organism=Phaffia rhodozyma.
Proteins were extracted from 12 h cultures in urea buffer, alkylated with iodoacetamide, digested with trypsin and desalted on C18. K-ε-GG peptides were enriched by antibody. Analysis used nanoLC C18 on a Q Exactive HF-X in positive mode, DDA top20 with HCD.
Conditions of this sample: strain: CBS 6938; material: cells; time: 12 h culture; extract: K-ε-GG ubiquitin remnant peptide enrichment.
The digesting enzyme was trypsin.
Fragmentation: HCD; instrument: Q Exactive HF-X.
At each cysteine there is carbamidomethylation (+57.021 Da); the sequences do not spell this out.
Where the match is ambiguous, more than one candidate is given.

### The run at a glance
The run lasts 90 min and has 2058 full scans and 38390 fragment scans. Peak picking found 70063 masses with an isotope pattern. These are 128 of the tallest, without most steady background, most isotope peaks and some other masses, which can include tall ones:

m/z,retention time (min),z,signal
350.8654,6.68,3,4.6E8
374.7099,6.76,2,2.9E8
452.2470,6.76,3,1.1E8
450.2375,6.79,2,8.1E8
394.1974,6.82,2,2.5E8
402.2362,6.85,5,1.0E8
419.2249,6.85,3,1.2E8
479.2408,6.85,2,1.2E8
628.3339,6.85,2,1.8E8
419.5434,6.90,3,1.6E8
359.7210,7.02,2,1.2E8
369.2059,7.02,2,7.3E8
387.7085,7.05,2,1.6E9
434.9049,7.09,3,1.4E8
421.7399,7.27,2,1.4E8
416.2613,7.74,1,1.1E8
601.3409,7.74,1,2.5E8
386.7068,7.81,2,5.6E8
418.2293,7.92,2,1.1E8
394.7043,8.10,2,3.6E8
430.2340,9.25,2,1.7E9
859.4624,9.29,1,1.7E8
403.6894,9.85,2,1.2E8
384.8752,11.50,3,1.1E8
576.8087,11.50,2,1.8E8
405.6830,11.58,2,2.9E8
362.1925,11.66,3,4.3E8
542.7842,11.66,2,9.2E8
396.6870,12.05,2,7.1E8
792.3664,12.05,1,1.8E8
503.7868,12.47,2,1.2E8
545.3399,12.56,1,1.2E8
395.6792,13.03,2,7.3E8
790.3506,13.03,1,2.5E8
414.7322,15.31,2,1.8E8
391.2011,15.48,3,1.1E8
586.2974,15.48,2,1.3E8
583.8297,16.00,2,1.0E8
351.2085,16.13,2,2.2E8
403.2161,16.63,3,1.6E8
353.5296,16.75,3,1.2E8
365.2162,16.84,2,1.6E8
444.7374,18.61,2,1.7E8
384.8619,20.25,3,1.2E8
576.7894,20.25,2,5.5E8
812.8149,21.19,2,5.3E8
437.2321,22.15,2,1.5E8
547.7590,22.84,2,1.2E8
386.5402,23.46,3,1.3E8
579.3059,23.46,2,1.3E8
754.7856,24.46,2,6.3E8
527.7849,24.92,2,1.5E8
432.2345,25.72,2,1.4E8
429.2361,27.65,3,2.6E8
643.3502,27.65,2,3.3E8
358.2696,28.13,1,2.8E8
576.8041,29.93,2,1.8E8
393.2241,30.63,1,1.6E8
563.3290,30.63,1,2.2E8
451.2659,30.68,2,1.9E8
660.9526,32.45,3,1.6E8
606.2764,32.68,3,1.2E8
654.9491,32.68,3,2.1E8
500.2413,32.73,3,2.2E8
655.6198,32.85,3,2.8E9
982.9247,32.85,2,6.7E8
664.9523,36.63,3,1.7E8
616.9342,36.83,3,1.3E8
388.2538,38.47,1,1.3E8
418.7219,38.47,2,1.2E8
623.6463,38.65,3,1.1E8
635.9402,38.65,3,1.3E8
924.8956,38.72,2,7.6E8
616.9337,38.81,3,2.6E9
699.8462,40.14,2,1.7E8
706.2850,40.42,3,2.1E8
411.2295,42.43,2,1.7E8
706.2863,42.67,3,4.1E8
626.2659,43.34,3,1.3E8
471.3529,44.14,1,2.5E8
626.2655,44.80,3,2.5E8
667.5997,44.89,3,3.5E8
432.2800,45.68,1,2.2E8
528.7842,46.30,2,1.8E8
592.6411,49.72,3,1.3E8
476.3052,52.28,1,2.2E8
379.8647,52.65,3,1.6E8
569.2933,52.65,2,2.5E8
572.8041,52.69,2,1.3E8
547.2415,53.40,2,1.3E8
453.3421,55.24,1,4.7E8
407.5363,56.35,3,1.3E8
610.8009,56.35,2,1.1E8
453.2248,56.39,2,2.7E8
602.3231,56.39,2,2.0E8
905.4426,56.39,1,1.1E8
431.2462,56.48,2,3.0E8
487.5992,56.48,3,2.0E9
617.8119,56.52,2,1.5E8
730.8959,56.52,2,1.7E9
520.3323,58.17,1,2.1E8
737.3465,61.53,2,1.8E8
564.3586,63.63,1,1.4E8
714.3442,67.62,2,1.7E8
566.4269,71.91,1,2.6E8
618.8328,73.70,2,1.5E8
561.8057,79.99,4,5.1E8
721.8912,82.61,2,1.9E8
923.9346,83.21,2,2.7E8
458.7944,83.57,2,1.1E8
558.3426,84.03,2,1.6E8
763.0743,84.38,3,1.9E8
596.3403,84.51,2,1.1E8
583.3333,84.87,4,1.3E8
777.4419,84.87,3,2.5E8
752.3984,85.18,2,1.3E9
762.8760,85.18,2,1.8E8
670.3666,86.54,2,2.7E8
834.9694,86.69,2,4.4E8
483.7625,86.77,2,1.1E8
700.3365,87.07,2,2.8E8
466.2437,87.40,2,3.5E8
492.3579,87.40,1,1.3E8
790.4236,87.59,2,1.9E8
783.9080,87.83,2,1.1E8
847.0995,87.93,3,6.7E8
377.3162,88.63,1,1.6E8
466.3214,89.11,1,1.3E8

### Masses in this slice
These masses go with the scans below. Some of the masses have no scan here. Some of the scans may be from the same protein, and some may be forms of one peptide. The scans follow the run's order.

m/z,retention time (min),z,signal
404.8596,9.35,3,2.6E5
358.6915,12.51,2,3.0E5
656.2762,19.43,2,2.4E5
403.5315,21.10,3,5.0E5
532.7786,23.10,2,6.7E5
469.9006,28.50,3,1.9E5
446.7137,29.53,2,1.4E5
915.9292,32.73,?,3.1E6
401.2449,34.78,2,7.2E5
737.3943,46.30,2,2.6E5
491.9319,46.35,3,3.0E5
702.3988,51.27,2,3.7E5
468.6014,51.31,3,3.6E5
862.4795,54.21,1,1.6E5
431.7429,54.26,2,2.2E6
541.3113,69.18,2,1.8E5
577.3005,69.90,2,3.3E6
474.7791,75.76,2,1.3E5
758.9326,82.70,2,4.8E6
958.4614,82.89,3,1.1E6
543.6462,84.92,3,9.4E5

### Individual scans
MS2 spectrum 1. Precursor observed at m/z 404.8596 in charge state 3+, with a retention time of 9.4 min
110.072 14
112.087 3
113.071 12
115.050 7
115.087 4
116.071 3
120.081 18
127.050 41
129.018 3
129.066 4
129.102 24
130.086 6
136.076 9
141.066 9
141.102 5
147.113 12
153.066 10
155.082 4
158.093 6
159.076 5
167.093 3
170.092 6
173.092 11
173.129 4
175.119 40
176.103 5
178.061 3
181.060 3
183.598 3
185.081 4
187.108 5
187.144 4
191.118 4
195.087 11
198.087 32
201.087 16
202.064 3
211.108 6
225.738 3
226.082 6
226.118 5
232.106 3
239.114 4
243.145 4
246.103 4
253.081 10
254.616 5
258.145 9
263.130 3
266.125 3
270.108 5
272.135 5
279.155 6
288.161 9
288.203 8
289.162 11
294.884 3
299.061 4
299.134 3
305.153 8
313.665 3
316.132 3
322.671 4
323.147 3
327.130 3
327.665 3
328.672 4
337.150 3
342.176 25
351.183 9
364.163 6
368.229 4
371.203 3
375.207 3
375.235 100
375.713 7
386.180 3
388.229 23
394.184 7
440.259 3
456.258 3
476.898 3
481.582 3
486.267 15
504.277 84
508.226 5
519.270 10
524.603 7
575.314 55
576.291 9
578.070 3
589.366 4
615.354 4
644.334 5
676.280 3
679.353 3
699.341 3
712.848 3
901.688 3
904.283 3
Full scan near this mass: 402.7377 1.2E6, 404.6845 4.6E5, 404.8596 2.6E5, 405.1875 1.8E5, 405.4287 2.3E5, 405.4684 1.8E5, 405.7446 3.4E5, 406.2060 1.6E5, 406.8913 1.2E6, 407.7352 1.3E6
Ions assigned: imm H at 110.072; imm R-NH3 at 112.087; y1-NH3 at 158.093; a2 at 167.093; y1 at 175.119; b2 at 195.087; b6-NH3 2+ at 246.103; b6 2+ at 254.616; b3 at 266.125; y2-NH3 at 272.135; y2 at 289.162; b4 at 323.147; y3-NH3 at 371.203; y3 at 388.229; b5 at 394.184; b6 at 508.226; y4 at 519.270; y5 at 576.291; b8-NH3 at 676.280
Best candidate: GHAGANQGMVNR selected as M+1, 0.50 or GHAGANQ[Deamidated]GMVNR, 0.35
A deamidated peptide is hard to tell from a heavier isotope of the unmodified one.
Source protein: mRNA export protein (Contains WD40 repeats) (A0A0F7SVJ9, Phaffia rhodozyma)

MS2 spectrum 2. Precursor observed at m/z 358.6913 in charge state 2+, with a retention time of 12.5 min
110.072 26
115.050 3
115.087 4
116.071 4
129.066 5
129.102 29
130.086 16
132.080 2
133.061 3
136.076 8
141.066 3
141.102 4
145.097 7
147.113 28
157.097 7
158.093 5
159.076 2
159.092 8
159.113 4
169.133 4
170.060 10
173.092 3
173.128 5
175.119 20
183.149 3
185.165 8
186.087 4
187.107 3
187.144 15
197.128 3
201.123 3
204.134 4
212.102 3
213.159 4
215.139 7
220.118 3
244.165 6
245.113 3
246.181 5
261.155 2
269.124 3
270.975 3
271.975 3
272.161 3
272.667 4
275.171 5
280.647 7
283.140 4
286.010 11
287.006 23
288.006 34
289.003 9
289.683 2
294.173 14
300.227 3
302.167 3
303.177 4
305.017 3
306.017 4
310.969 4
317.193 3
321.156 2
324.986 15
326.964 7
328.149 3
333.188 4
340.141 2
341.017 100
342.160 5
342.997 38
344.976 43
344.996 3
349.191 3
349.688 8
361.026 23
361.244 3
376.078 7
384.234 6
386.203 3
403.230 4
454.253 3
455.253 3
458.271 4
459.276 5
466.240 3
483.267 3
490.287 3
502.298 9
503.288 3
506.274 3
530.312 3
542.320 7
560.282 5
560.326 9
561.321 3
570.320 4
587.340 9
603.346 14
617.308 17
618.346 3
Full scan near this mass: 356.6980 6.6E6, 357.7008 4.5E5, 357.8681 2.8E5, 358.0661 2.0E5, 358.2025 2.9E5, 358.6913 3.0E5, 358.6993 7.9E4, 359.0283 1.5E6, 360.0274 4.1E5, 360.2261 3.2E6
Ions assigned: -
Best candidate: none found

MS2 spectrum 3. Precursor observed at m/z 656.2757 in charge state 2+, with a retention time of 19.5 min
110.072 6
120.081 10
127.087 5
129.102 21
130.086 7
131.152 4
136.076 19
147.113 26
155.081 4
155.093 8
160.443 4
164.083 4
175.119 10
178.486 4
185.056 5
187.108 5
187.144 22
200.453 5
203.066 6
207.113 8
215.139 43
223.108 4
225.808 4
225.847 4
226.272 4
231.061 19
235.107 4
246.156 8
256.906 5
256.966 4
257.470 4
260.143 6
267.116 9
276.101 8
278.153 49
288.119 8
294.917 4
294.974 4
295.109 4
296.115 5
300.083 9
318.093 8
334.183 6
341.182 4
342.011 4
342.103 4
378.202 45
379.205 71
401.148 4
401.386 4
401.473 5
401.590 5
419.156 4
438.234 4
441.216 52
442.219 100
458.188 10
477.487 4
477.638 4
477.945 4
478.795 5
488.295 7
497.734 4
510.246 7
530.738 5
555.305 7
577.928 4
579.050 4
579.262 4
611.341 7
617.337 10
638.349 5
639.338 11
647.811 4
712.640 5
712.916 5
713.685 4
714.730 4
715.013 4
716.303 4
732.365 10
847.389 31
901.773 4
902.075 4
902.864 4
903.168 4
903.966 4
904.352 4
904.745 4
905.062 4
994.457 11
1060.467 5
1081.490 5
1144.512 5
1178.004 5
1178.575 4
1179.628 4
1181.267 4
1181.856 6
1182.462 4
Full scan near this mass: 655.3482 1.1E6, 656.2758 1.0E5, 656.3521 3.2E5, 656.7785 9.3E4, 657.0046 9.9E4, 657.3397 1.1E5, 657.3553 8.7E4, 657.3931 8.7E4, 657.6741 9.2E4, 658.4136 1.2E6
Ions assigned: imm F at 120.081; y1 at 175.119; a2 at 203.066; b2 at 231.061; y2 at 246.156; b3-H2O at 300.083; b3 at 318.093; y3 at 488.295; y7 2+ at 497.734; y4 at 617.337; y5 at 732.365; y6 at 847.389; y7 at 994.457; y8 at 1081.490
Best candidate: DDSFDDEK[GG]AR, 0.99
Source protein: Translation initiation factor eIF2B subunit alpha (A0A0F7ST10, Phaffia rhodozyma)

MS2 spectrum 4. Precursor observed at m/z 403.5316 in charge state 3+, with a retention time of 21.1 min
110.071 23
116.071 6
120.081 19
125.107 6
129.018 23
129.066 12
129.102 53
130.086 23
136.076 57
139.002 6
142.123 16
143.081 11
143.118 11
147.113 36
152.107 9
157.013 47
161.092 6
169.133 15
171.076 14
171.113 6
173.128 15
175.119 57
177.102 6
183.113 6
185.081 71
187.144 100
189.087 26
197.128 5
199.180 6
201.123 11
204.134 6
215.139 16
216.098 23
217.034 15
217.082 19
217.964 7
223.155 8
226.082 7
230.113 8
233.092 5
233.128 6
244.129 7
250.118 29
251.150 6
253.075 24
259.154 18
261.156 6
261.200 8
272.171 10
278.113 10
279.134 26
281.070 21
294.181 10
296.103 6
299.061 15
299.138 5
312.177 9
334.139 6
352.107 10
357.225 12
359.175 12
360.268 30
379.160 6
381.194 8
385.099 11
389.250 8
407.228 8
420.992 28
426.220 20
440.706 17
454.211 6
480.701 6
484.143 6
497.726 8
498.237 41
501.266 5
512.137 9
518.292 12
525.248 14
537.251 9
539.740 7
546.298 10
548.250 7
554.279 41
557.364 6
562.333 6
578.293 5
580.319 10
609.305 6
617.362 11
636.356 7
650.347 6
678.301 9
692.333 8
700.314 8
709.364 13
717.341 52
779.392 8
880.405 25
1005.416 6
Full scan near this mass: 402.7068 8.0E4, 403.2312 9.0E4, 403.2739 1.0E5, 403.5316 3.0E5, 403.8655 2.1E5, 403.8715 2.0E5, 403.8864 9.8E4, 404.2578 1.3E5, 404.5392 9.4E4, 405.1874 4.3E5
Ions assigned: imm H at 110.071; imm Y at 136.076; y1 at 175.119; a2 at 187.144; b2-H2O at 197.128; b2 at 215.139; y2 at 312.177; y5 2+ at 359.175; internal TNY at 379.160; y3 at 426.220; y6 2+ at 440.706; y7 2+ at 497.726; y4-NH3 at 537.251; y8-NH3 2+ at 539.740; y8 2+ at 548.250; y4 at 554.279; y5-NH3 at 700.314; y5 at 717.341; y6 at 880.405
Best candidate: LTNYYQNHR, 0.99
Source protein: Cell cycle control protein (A0A0F7SSS1, Phaffia rhodozyma)

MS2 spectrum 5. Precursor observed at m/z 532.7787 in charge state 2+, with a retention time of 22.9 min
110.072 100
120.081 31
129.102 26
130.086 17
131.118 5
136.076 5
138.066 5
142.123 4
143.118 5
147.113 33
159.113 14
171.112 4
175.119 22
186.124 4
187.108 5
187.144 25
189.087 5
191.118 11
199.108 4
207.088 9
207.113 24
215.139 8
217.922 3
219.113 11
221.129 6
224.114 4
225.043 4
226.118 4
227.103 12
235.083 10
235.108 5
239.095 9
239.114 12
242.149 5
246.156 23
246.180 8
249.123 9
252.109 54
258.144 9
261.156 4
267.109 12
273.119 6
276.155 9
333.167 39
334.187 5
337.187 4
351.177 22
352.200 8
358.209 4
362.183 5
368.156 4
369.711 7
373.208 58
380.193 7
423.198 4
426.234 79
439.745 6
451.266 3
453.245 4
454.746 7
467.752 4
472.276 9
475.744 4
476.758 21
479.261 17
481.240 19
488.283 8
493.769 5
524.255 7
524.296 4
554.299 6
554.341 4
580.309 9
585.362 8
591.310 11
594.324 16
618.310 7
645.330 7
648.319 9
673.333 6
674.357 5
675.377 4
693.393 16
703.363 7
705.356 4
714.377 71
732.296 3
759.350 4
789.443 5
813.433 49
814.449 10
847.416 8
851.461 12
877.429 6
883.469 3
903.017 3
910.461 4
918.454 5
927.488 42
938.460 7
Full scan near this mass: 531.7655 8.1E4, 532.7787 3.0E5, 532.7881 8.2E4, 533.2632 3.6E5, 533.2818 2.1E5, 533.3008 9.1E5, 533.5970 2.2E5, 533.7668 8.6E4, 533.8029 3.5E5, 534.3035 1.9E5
Ions assigned: imm H at 110.072; y1 at 175.119; a2 at 224.114; b2-NH3 at 235.083; y2 at 246.156; b2 at 252.109; b3-H2O at 333.167; b3 at 351.177; y4 at 488.283; b6-NH3 at 673.333; y6 at 714.377; y8-NH3 at 910.461; y8 at 927.488
Best candidate: HNVPEIEAR, 0.99
Source protein: Actin-related protein 2/3 complex subunit 4 (A0A0F7SFZ3, Phaffia rhodozyma)

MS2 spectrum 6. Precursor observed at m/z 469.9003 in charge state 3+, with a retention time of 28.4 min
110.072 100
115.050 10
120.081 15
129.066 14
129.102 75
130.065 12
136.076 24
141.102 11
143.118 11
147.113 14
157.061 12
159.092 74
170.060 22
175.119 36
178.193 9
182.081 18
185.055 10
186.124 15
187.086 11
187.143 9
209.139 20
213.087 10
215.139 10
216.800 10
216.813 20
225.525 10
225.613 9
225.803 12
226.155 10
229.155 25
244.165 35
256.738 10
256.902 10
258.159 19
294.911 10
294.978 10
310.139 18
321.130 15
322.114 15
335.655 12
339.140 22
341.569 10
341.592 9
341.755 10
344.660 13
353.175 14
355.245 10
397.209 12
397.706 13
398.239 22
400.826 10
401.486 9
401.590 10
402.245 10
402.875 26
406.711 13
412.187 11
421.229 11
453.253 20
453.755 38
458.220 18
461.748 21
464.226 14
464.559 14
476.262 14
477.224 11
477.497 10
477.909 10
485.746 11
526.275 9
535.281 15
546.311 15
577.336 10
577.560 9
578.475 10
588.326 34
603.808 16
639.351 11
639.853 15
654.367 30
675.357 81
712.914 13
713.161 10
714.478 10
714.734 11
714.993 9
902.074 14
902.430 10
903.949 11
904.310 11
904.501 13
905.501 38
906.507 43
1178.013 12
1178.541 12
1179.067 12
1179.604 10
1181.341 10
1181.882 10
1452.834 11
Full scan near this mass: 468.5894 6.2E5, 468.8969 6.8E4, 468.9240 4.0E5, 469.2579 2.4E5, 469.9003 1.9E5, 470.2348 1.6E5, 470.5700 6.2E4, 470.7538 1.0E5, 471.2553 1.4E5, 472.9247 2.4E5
Ions assigned: imm H at 110.072; imm W at 159.092; y1 at 175.119; b2-NH3 at 185.055; b3-H2O at 321.130; b3-NH3 at 322.114; b3 at 339.140; y6-H2O 2+ at 397.706; y3 at 402.245; y10 3+ at 402.875; y6 2+ at 406.711; parent-NH3 3+ at 464.226; parent-NH3 3+ 13C at 464.559; b5-H2O at 477.224; y8 2+ at 485.746; y9-H2O 2+ at 526.275; y9 2+ at 535.281; y4 at 588.326; y10 2+ at 603.808; y5 at 675.357
Best candidate: SNHVGTHSWNIR, 0.99
Source protein: Members of tubulin/FtsZ family (A0A0F7SYK4, Phaffia rhodozyma)

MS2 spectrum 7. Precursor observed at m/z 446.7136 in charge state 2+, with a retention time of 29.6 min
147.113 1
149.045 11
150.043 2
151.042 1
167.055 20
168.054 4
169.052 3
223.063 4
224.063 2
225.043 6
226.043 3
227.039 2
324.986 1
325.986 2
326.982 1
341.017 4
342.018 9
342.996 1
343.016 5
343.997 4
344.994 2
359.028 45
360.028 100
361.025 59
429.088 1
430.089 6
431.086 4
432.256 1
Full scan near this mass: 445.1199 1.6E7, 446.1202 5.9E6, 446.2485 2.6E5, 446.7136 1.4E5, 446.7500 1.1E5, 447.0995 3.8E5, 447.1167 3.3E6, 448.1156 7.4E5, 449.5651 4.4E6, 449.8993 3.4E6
Ions assigned: -
Best candidate: GATLDEMR, 0.60
Source protein: Translation initiation factor eIF2B subunit alpha (A0A0F7ST10, Phaffia rhodozyma), if the peptide is right

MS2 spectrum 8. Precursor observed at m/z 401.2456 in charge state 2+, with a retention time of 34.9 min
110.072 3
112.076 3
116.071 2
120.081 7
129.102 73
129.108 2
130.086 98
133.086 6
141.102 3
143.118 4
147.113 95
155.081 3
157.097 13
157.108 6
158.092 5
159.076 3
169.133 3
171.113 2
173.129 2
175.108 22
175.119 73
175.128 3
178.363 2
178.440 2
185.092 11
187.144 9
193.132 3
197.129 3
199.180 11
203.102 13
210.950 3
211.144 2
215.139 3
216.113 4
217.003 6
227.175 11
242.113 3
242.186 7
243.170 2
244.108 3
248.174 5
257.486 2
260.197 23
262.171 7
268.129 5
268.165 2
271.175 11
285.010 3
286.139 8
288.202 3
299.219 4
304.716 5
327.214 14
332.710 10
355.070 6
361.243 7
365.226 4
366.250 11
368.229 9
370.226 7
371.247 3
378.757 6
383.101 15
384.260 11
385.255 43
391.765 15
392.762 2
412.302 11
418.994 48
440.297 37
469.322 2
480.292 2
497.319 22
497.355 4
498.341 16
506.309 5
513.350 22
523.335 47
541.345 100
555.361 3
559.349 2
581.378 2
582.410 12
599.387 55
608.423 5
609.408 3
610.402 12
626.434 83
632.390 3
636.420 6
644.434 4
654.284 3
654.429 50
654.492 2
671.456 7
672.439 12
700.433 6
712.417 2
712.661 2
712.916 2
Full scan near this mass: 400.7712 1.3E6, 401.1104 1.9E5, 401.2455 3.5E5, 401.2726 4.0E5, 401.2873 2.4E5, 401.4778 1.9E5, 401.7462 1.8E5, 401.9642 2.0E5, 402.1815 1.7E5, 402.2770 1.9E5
Ions assigned: y1-H2O at 157.108; y1-NH3 at 158.092; a2 at 175.108; y1 at 175.119; b2-H2O at 185.092; b2 at 203.102; y2-NH3 at 271.175; b3-H2O at 286.139; y2 at 288.202; y3-NH3 at 368.229; y3 at 385.255; y4 at 498.341; y5-H2O at 581.378; y5 at 599.387; y6 at 700.433
Best candidate: TTTLPLR, 0.99
Source protein: NADPH:adrenodoxin oxidoreductase, mitochondrial (A0A0F7SHS8, Phaffia rhodozyma)

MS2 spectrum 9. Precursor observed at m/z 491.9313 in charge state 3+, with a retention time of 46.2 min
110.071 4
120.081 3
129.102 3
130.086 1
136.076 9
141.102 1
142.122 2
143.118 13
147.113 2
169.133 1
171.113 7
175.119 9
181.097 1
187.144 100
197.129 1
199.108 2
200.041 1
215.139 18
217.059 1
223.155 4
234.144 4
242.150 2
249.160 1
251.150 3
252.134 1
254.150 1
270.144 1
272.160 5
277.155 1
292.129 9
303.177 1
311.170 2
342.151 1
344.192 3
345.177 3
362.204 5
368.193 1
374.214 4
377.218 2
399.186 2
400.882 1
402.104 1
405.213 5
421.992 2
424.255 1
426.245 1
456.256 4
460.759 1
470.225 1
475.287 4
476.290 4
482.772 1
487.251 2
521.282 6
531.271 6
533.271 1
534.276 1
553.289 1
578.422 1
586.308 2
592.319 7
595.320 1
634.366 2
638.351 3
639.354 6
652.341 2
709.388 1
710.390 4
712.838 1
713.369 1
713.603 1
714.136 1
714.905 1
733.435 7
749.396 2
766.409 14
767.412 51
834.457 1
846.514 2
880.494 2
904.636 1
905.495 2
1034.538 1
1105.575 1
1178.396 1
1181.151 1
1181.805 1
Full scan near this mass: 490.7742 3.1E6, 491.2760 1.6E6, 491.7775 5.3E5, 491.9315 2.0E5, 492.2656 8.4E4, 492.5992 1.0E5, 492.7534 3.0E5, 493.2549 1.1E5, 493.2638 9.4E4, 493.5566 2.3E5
Ions assigned: imm F at 120.081; a2 at 143.118; b2 at 171.113; y1 at 175.119; y2 at 303.177; y3 at 374.214; y4 at 521.282; y9 2+ at 553.289; b11 2+ at 586.308; y5 at 592.319; y11 2+ at 652.341; y6 at 834.457; y7 at 905.495; y8 at 1034.538; y9 at 1105.575
Best candidate: AVPTAEAK[GG]AFAQR, 0.98
Source protein: Ras family protein (A0A0F7SKQ3, Phaffia rhodozyma)
Likely interfering peptide: TLGAYLQSK, charge 2, m/z 490.77; its peaks: y1 at 147.113; b2 at 215.139; y2 at 234.144; b3 at 272.160; y3 at 362.204; y4 at 475.287; y5 at 638.351; y6 at 709.388; y7 at 766.409

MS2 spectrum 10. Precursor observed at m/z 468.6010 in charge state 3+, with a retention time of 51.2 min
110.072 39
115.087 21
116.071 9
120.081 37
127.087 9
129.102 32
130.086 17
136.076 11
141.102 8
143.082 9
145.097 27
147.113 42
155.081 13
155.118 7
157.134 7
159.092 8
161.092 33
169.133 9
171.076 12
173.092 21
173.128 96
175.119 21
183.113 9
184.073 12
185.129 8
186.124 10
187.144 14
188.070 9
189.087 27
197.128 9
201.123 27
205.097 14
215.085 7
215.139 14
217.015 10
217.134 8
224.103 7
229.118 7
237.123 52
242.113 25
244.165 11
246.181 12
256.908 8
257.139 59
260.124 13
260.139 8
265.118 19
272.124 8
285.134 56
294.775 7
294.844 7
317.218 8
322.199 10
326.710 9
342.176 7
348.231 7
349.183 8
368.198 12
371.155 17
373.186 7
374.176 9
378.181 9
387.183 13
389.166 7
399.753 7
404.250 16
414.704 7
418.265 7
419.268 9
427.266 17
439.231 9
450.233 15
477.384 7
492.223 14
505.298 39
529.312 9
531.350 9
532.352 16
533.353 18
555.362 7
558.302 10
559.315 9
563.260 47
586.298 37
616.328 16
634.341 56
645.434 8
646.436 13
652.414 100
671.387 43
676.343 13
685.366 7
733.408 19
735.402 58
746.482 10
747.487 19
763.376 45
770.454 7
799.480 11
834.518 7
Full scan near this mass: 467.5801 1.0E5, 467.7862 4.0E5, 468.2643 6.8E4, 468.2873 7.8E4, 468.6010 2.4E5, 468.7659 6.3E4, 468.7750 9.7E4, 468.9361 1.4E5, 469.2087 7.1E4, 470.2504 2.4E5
Ions assigned: imm F at 120.081; y1-H2O at 129.102; y1-NH3 at 130.086; y1 at 147.113; y2 at 246.181; y3 at 317.218; y4 at 404.250; b3 at 427.266; y5 at 505.298; y6-H2O at 616.328; y6 at 634.341; b5 at 671.387; y7 at 733.408; b6 at 770.454
Best candidate: IK[GG]APFVETSAVK, 0.99
Source protein: Ras family protein (A0A0F7SKQ3, Phaffia rhodozyma)

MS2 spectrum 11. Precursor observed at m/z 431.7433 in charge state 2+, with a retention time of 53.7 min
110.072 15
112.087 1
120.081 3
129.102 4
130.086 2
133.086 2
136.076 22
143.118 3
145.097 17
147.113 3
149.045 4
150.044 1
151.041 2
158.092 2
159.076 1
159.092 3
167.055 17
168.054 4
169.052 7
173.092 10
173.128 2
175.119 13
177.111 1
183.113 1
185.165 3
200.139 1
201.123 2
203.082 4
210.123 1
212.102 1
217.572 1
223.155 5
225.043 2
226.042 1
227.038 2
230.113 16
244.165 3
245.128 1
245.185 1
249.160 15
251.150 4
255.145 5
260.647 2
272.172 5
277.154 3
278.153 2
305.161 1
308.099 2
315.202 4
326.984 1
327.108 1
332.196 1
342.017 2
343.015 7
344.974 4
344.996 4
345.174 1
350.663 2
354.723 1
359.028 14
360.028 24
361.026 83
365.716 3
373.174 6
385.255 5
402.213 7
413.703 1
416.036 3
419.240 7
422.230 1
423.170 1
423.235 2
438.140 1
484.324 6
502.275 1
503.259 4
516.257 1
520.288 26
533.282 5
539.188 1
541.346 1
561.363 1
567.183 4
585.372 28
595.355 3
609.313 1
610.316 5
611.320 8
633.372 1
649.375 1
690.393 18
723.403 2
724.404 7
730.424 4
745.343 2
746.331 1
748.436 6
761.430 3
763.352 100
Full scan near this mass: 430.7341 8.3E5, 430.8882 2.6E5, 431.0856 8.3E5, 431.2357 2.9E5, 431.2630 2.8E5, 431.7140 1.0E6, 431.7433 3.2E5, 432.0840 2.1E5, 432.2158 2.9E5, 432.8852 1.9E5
Ions assigned: imm R-NH3 at 112.087; imm F at 120.081; a2 at 145.097; y1-NH3 at 158.092; b2 at 173.092; y1 at 175.119; b3-H2O at 212.102; b3 at 230.113; y4 2+ at 260.647; y2-NH3 at 305.161; y3 at 423.235; y4-H2O at 502.275; y4-NH3 at 503.259; y4 at 520.288; y5 at 633.372; y6 at 690.393; y7 at 761.430
Best candidate: TAGLPTFR, 0.99
Source protein: Cell cycle control protein (A0A0F7SSS1, Phaffia rhodozyma)
Likely interfering peptide: LYTVIPR, charge 2, m/z 431.26; its peaks: y2 at 272.172; b2 at 277.154; y3 at 385.255; y4 at 484.324; y5 at 585.372; y6 at 748.436

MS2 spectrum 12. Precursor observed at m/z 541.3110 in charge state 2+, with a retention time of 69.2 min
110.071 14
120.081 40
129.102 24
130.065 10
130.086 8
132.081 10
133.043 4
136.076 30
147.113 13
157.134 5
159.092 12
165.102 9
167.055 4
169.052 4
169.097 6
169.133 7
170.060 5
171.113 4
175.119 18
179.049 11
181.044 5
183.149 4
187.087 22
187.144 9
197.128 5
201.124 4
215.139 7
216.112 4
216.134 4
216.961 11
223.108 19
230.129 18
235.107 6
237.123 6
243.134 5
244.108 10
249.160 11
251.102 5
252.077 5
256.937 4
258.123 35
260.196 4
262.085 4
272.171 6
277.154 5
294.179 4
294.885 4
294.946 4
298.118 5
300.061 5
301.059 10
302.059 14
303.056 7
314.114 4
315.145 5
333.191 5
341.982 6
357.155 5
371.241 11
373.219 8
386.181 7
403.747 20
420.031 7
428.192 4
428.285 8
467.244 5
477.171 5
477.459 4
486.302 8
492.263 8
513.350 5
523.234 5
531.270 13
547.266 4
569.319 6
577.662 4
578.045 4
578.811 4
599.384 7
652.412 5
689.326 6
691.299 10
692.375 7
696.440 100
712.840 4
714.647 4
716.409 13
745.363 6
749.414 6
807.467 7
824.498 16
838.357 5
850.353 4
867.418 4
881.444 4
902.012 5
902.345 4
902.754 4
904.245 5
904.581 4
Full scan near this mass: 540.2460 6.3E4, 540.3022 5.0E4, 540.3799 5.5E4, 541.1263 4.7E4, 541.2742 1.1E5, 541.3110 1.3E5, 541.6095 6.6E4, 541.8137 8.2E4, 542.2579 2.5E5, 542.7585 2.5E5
Ions assigned: imm W at 159.092; y1 at 175.119; a2 at 230.129; b2 at 258.123; y2 at 272.171; y3 at 373.219; b3 at 386.181; y7-H2O 2+ at 403.747; y4 at 486.302; y5 at 599.384; b6-NH3 at 692.375; y6 at 696.440; y7-NH3 at 807.467; y7 at 824.498
Best candidate: AWQPILTPR, 0.99
Source protein: Cell cycle control protein (A0A0F7SSS1, Phaffia rhodozyma)

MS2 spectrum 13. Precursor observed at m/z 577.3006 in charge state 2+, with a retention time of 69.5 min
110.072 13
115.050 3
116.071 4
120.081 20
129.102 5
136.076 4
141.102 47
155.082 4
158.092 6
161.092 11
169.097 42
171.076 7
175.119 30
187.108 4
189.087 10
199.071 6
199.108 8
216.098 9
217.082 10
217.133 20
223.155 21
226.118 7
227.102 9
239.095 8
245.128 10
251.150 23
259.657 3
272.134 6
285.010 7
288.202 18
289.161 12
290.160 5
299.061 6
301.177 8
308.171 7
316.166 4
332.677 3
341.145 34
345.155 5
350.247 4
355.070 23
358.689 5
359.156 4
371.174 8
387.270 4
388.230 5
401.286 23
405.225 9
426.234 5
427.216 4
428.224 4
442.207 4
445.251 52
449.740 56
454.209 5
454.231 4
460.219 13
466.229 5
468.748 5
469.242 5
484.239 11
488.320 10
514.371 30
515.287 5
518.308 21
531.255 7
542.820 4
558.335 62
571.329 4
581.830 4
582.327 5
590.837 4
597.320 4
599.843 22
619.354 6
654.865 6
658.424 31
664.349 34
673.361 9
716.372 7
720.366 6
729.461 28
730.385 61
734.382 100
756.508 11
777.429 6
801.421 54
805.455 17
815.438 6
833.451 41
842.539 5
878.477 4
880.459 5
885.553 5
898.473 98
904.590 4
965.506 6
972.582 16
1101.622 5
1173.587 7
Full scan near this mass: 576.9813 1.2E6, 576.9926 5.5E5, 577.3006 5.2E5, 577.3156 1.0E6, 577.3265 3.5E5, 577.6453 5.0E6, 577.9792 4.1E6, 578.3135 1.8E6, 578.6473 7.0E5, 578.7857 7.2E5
Ions assigned: imm F at 120.081; y1-H2O at 129.102; a2 at 161.092; b2-H2O at 171.076; b2 at 189.087; y5 2+ at 332.677; b4-H2O at 359.156; y3 at 454.209; y5 at 664.349; y6 at 777.429; y7 at 878.477; y8 at 965.506
Best candidate: TSSTLPLCFK, 0.65
Source protein: Translation initiation factor eIF2B subunit alpha (A0A0F7ST10, Phaffia rhodozyma), if the peptide is right
Likely interfering peptide: HIGPLTDVPAGDIGVGGR, charge 3, m/z 577.65; its peaks: y1 at 175.119; b2 at 251.150; y3 at 289.161; b3 at 308.171; y4 at 388.230; b4 at 405.225; y5 at 445.251; b5 at 518.308; y6 at 558.335; b6 at 619.354; y7 at 673.361; y8 at 730.385; b7 at 734.382; y9 at 801.421; b8 at 833.451; y10 at 898.473; b12 at 1173.587

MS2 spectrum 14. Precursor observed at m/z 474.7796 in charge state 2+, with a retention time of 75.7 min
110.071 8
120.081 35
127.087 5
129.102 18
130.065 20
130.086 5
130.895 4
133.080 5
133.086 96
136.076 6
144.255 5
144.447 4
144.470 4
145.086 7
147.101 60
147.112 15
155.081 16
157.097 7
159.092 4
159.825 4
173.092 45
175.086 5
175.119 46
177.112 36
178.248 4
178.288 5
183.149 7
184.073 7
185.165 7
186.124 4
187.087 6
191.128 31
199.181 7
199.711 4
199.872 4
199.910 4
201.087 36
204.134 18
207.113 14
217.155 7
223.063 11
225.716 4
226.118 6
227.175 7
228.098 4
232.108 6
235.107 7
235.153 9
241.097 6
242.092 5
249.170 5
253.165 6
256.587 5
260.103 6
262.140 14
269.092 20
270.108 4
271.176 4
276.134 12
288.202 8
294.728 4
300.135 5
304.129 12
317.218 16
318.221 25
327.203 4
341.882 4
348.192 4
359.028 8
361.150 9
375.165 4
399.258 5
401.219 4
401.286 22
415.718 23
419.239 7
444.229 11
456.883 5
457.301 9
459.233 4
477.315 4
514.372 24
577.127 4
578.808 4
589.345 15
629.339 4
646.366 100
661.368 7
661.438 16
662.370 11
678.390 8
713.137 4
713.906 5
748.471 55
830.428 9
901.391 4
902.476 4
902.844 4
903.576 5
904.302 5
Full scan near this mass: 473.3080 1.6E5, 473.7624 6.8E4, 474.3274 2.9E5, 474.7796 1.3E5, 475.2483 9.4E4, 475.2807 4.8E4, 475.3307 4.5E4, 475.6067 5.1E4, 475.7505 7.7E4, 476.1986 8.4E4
Ions assigned: imm F at 120.081; a2 at 173.092; y1 at 175.119; b2 at 201.087; b3-H2O at 270.108; y2-NH3 at 271.176; y2 at 288.202; internal SFI at 348.192; y3 at 401.286; y4 at 514.372; y5 at 661.438; y6 at 748.471
Best candidate: AESFIILR, 0.99
Source protein: Actin-related protein 2/3 complex subunit 4 (A0A0F7SFZ3, Phaffia rhodozyma)

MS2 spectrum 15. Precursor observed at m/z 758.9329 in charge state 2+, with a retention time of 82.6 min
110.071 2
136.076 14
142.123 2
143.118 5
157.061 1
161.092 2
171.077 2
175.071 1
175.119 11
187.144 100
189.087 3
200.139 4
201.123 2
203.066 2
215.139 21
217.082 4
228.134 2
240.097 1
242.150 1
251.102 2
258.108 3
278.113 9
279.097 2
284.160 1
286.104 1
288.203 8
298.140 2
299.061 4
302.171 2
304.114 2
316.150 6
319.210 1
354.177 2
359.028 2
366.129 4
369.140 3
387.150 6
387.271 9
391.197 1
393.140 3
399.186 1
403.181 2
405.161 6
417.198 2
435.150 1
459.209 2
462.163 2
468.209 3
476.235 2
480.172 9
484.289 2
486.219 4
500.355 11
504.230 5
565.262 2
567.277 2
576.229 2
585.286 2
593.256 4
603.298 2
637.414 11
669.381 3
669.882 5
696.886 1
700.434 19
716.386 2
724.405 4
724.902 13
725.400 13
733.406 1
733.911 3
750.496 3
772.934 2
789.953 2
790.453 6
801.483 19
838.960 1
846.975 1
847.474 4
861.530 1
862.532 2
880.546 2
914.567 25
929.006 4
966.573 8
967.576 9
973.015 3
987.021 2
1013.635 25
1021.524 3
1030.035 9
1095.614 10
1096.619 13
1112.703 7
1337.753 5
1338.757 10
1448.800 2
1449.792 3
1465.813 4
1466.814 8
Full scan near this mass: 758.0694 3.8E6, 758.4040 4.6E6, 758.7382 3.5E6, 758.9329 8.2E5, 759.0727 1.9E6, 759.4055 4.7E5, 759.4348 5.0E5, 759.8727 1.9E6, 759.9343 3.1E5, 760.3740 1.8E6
Ions assigned: a2 at 161.092; b2-H2O at 171.077; y1 at 175.119; b2 at 189.087; b3-H2O at 258.108; internal SSE-H2O at 286.104; internal SEV-H2O at 298.140; internal SSE at 304.114; internal SEV at 316.150; b4-H2O at 387.150; internal SSEV at 403.181; b4 at 405.161; a5 at 476.235; b5-H2O at 486.219; b5 at 504.230; b6-H2O at 585.286; b6 at 603.298; y6 at 700.434; b7 at 716.386; y7 at 801.483; y8 at 914.567; y9 at 1013.635; y10 at 1112.703
Best candidate: TSSEVVLTPLTITR, 0.99
Source protein: Actin-related protein 2/3 complex subunit 4 (A0A0F7SFZ3, Phaffia rhodozyma)

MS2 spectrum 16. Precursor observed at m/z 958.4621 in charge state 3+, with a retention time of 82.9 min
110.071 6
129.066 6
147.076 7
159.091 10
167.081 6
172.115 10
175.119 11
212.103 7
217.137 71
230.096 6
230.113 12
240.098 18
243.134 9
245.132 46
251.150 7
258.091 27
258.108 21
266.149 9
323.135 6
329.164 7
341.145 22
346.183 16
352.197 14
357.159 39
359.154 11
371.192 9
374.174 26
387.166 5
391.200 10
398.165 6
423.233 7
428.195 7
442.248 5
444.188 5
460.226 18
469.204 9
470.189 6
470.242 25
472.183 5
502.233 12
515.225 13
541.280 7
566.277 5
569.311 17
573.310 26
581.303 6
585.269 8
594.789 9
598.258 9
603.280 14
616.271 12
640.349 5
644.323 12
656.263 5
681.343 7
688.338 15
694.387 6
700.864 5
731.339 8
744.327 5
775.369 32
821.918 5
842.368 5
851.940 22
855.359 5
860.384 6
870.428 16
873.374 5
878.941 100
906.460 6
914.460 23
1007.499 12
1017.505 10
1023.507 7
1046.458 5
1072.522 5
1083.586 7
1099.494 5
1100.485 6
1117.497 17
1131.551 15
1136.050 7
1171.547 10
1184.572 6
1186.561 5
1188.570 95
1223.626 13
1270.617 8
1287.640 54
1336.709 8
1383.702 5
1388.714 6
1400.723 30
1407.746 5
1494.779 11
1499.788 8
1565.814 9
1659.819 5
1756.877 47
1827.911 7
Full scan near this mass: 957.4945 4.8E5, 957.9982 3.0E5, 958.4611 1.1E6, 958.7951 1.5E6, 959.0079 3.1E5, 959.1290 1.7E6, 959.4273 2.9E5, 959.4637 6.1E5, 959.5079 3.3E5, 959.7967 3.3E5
Ions assigned: internal GA at 129.066; imm W at 159.091; y1 at 175.119; internal QT-H2O at 212.103; a2 at 217.137; internal PC-CO at 230.096; internal QT at 230.113; internal EQ-H2O at 240.098; internal LE at 243.134; b2 at 245.132; internal PC at 258.091; internal EQ at 258.108; internal EQT-H2O at 341.145; y3 at 346.183; internal PCV at 357.159; internal EQT at 359.154; internal LEQ at 371.192; b3 at 374.174; internal AEW at 387.166; internal APCV at 428.195; internal GAEW at 444.188; y4 at 460.226; internal PCVI at 470.242; b4 at 502.233; y9 2+ at 566.277; internal PCVIV at 569.311; y5 at 573.310; b5-H2O at 585.269; y10 2+ at 594.789; b5 at 603.280; y11 2+ at 644.323; y6 at 688.338; y12 2+ at 700.864; b7 at 731.339; y7 at 775.369; b8-H2O at 842.368; b8 at 860.384; y15-NH3 2+ at 870.428; y15 2+ at 878.941; y16 2+ at 914.460; y17 2+ at 1007.499; y8 at 1017.505; b9 at 1046.458; b10-H2O at 1099.494; b10 at 1117.497; y9 at 1131.551; y20 2+ at 1136.050; y10-NH3 at 1171.547; y10 at 1188.570; y11-NH3 at 1270.617; y11 at 1287.640; y12-NH3 at 1383.702; y12 at 1400.723; y13 at 1499.788; y14 at 1659.819; y15 at 1756.877; y16 at 1827.911
Best candidate: MLEQTGAEWAPCVIVGNK[GG]SDLNGNR, 0.99
Source protein: Ras family protein (A0A0F7SKQ3, Phaffia rhodozyma)

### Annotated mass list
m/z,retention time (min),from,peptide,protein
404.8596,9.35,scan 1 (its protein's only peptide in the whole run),GHAGANQGMVNR selected as M+1 (uncertain),mRNA export protein (Contains WD40 repeats) (A0A0F7SVJ9) (rests on one peptide)
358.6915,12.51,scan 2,not assigned,-
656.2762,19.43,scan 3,DDSFDDEK[GG]AR,Translation initiation factor eIF2B subunit alpha (A0A0F7ST10)
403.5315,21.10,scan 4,LTNYYQNHR,Cell cycle control protein (A0A0F7SSS1)
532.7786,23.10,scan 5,HNVPEIEAR,Actin-related protein 2/3 complex subunit 4 (A0A0F7SFZ3)
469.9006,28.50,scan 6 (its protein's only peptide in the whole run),SNHVGTHSWNIR,Members of tubulin/FtsZ family (A0A0F7SYK4) (rests on one peptide)
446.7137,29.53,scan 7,GATLDEMR (uncertain),"Translation initiation factor eIF2B subunit alpha (A0A0F7ST10), if the peptide is right"
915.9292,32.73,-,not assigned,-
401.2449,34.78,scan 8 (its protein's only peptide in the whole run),TTTLPLR,"NADPH:adrenodoxin oxidoreductase, mitochondrial (A0A0F7SHS8) (rests on one peptide)"
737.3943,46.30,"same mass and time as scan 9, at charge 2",AVPTAEAK[GG]AFAQR,Ras family protein (A0A0F7SKQ3)
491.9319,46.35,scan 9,AVPTAEAK[GG]AFAQR,Ras family protein (A0A0F7SKQ3)
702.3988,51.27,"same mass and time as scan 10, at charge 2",IK[GG]APFVETSAVK,Ras family protein (A0A0F7SKQ3)
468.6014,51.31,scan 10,IK[GG]APFVETSAVK,Ras family protein (A0A0F7SKQ3)
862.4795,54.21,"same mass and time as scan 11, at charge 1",TAGLPTFR,Cell cycle control protein (A0A0F7SSS1)
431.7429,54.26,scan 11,TAGLPTFR,Cell cycle control protein (A0A0F7SSS1)
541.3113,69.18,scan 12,AWQPILTPR,Cell cycle control protein (A0A0F7SSS1)
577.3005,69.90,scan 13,TSSTLPLCFK (uncertain),"Translation initiation factor eIF2B subunit alpha (A0A0F7ST10), if the peptide is right"
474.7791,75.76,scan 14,AESFIILR,Actin-related protein 2/3 complex subunit 4 (A0A0F7SFZ3)
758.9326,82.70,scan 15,TSSEVVLTPLTITR,Actin-related protein 2/3 complex subunit 4 (A0A0F7SFZ3)
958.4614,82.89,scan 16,MLEQTGAEWAPCVIVGNK[GG]SDLNGNR,Ras family protein (A0A0F7SKQ3)
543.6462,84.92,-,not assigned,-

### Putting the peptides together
- Scans 4, 11 and 12: 3 peptides of Cell cycle control protein (A0A0F7SSS1, Phaffia rhodozyma). These scans cover residues 41-49, 155-163 and 286-293 of its 385 residues.
- Scans 5, 14 and 15: 3 peptides of Actin-related protein 2/3 complex subunit 4 (A0A0F7SFZ3, Phaffia rhodozyma). These scans cover residues 33-55 and 98-105 of its 169 residues.
- Scans 9, 10 and 16: 3 peptides of Ras family protein (A0A0F7SKQ3, Phaffia rhodozyma). These scans cover residues 105-154 of its 233 residues.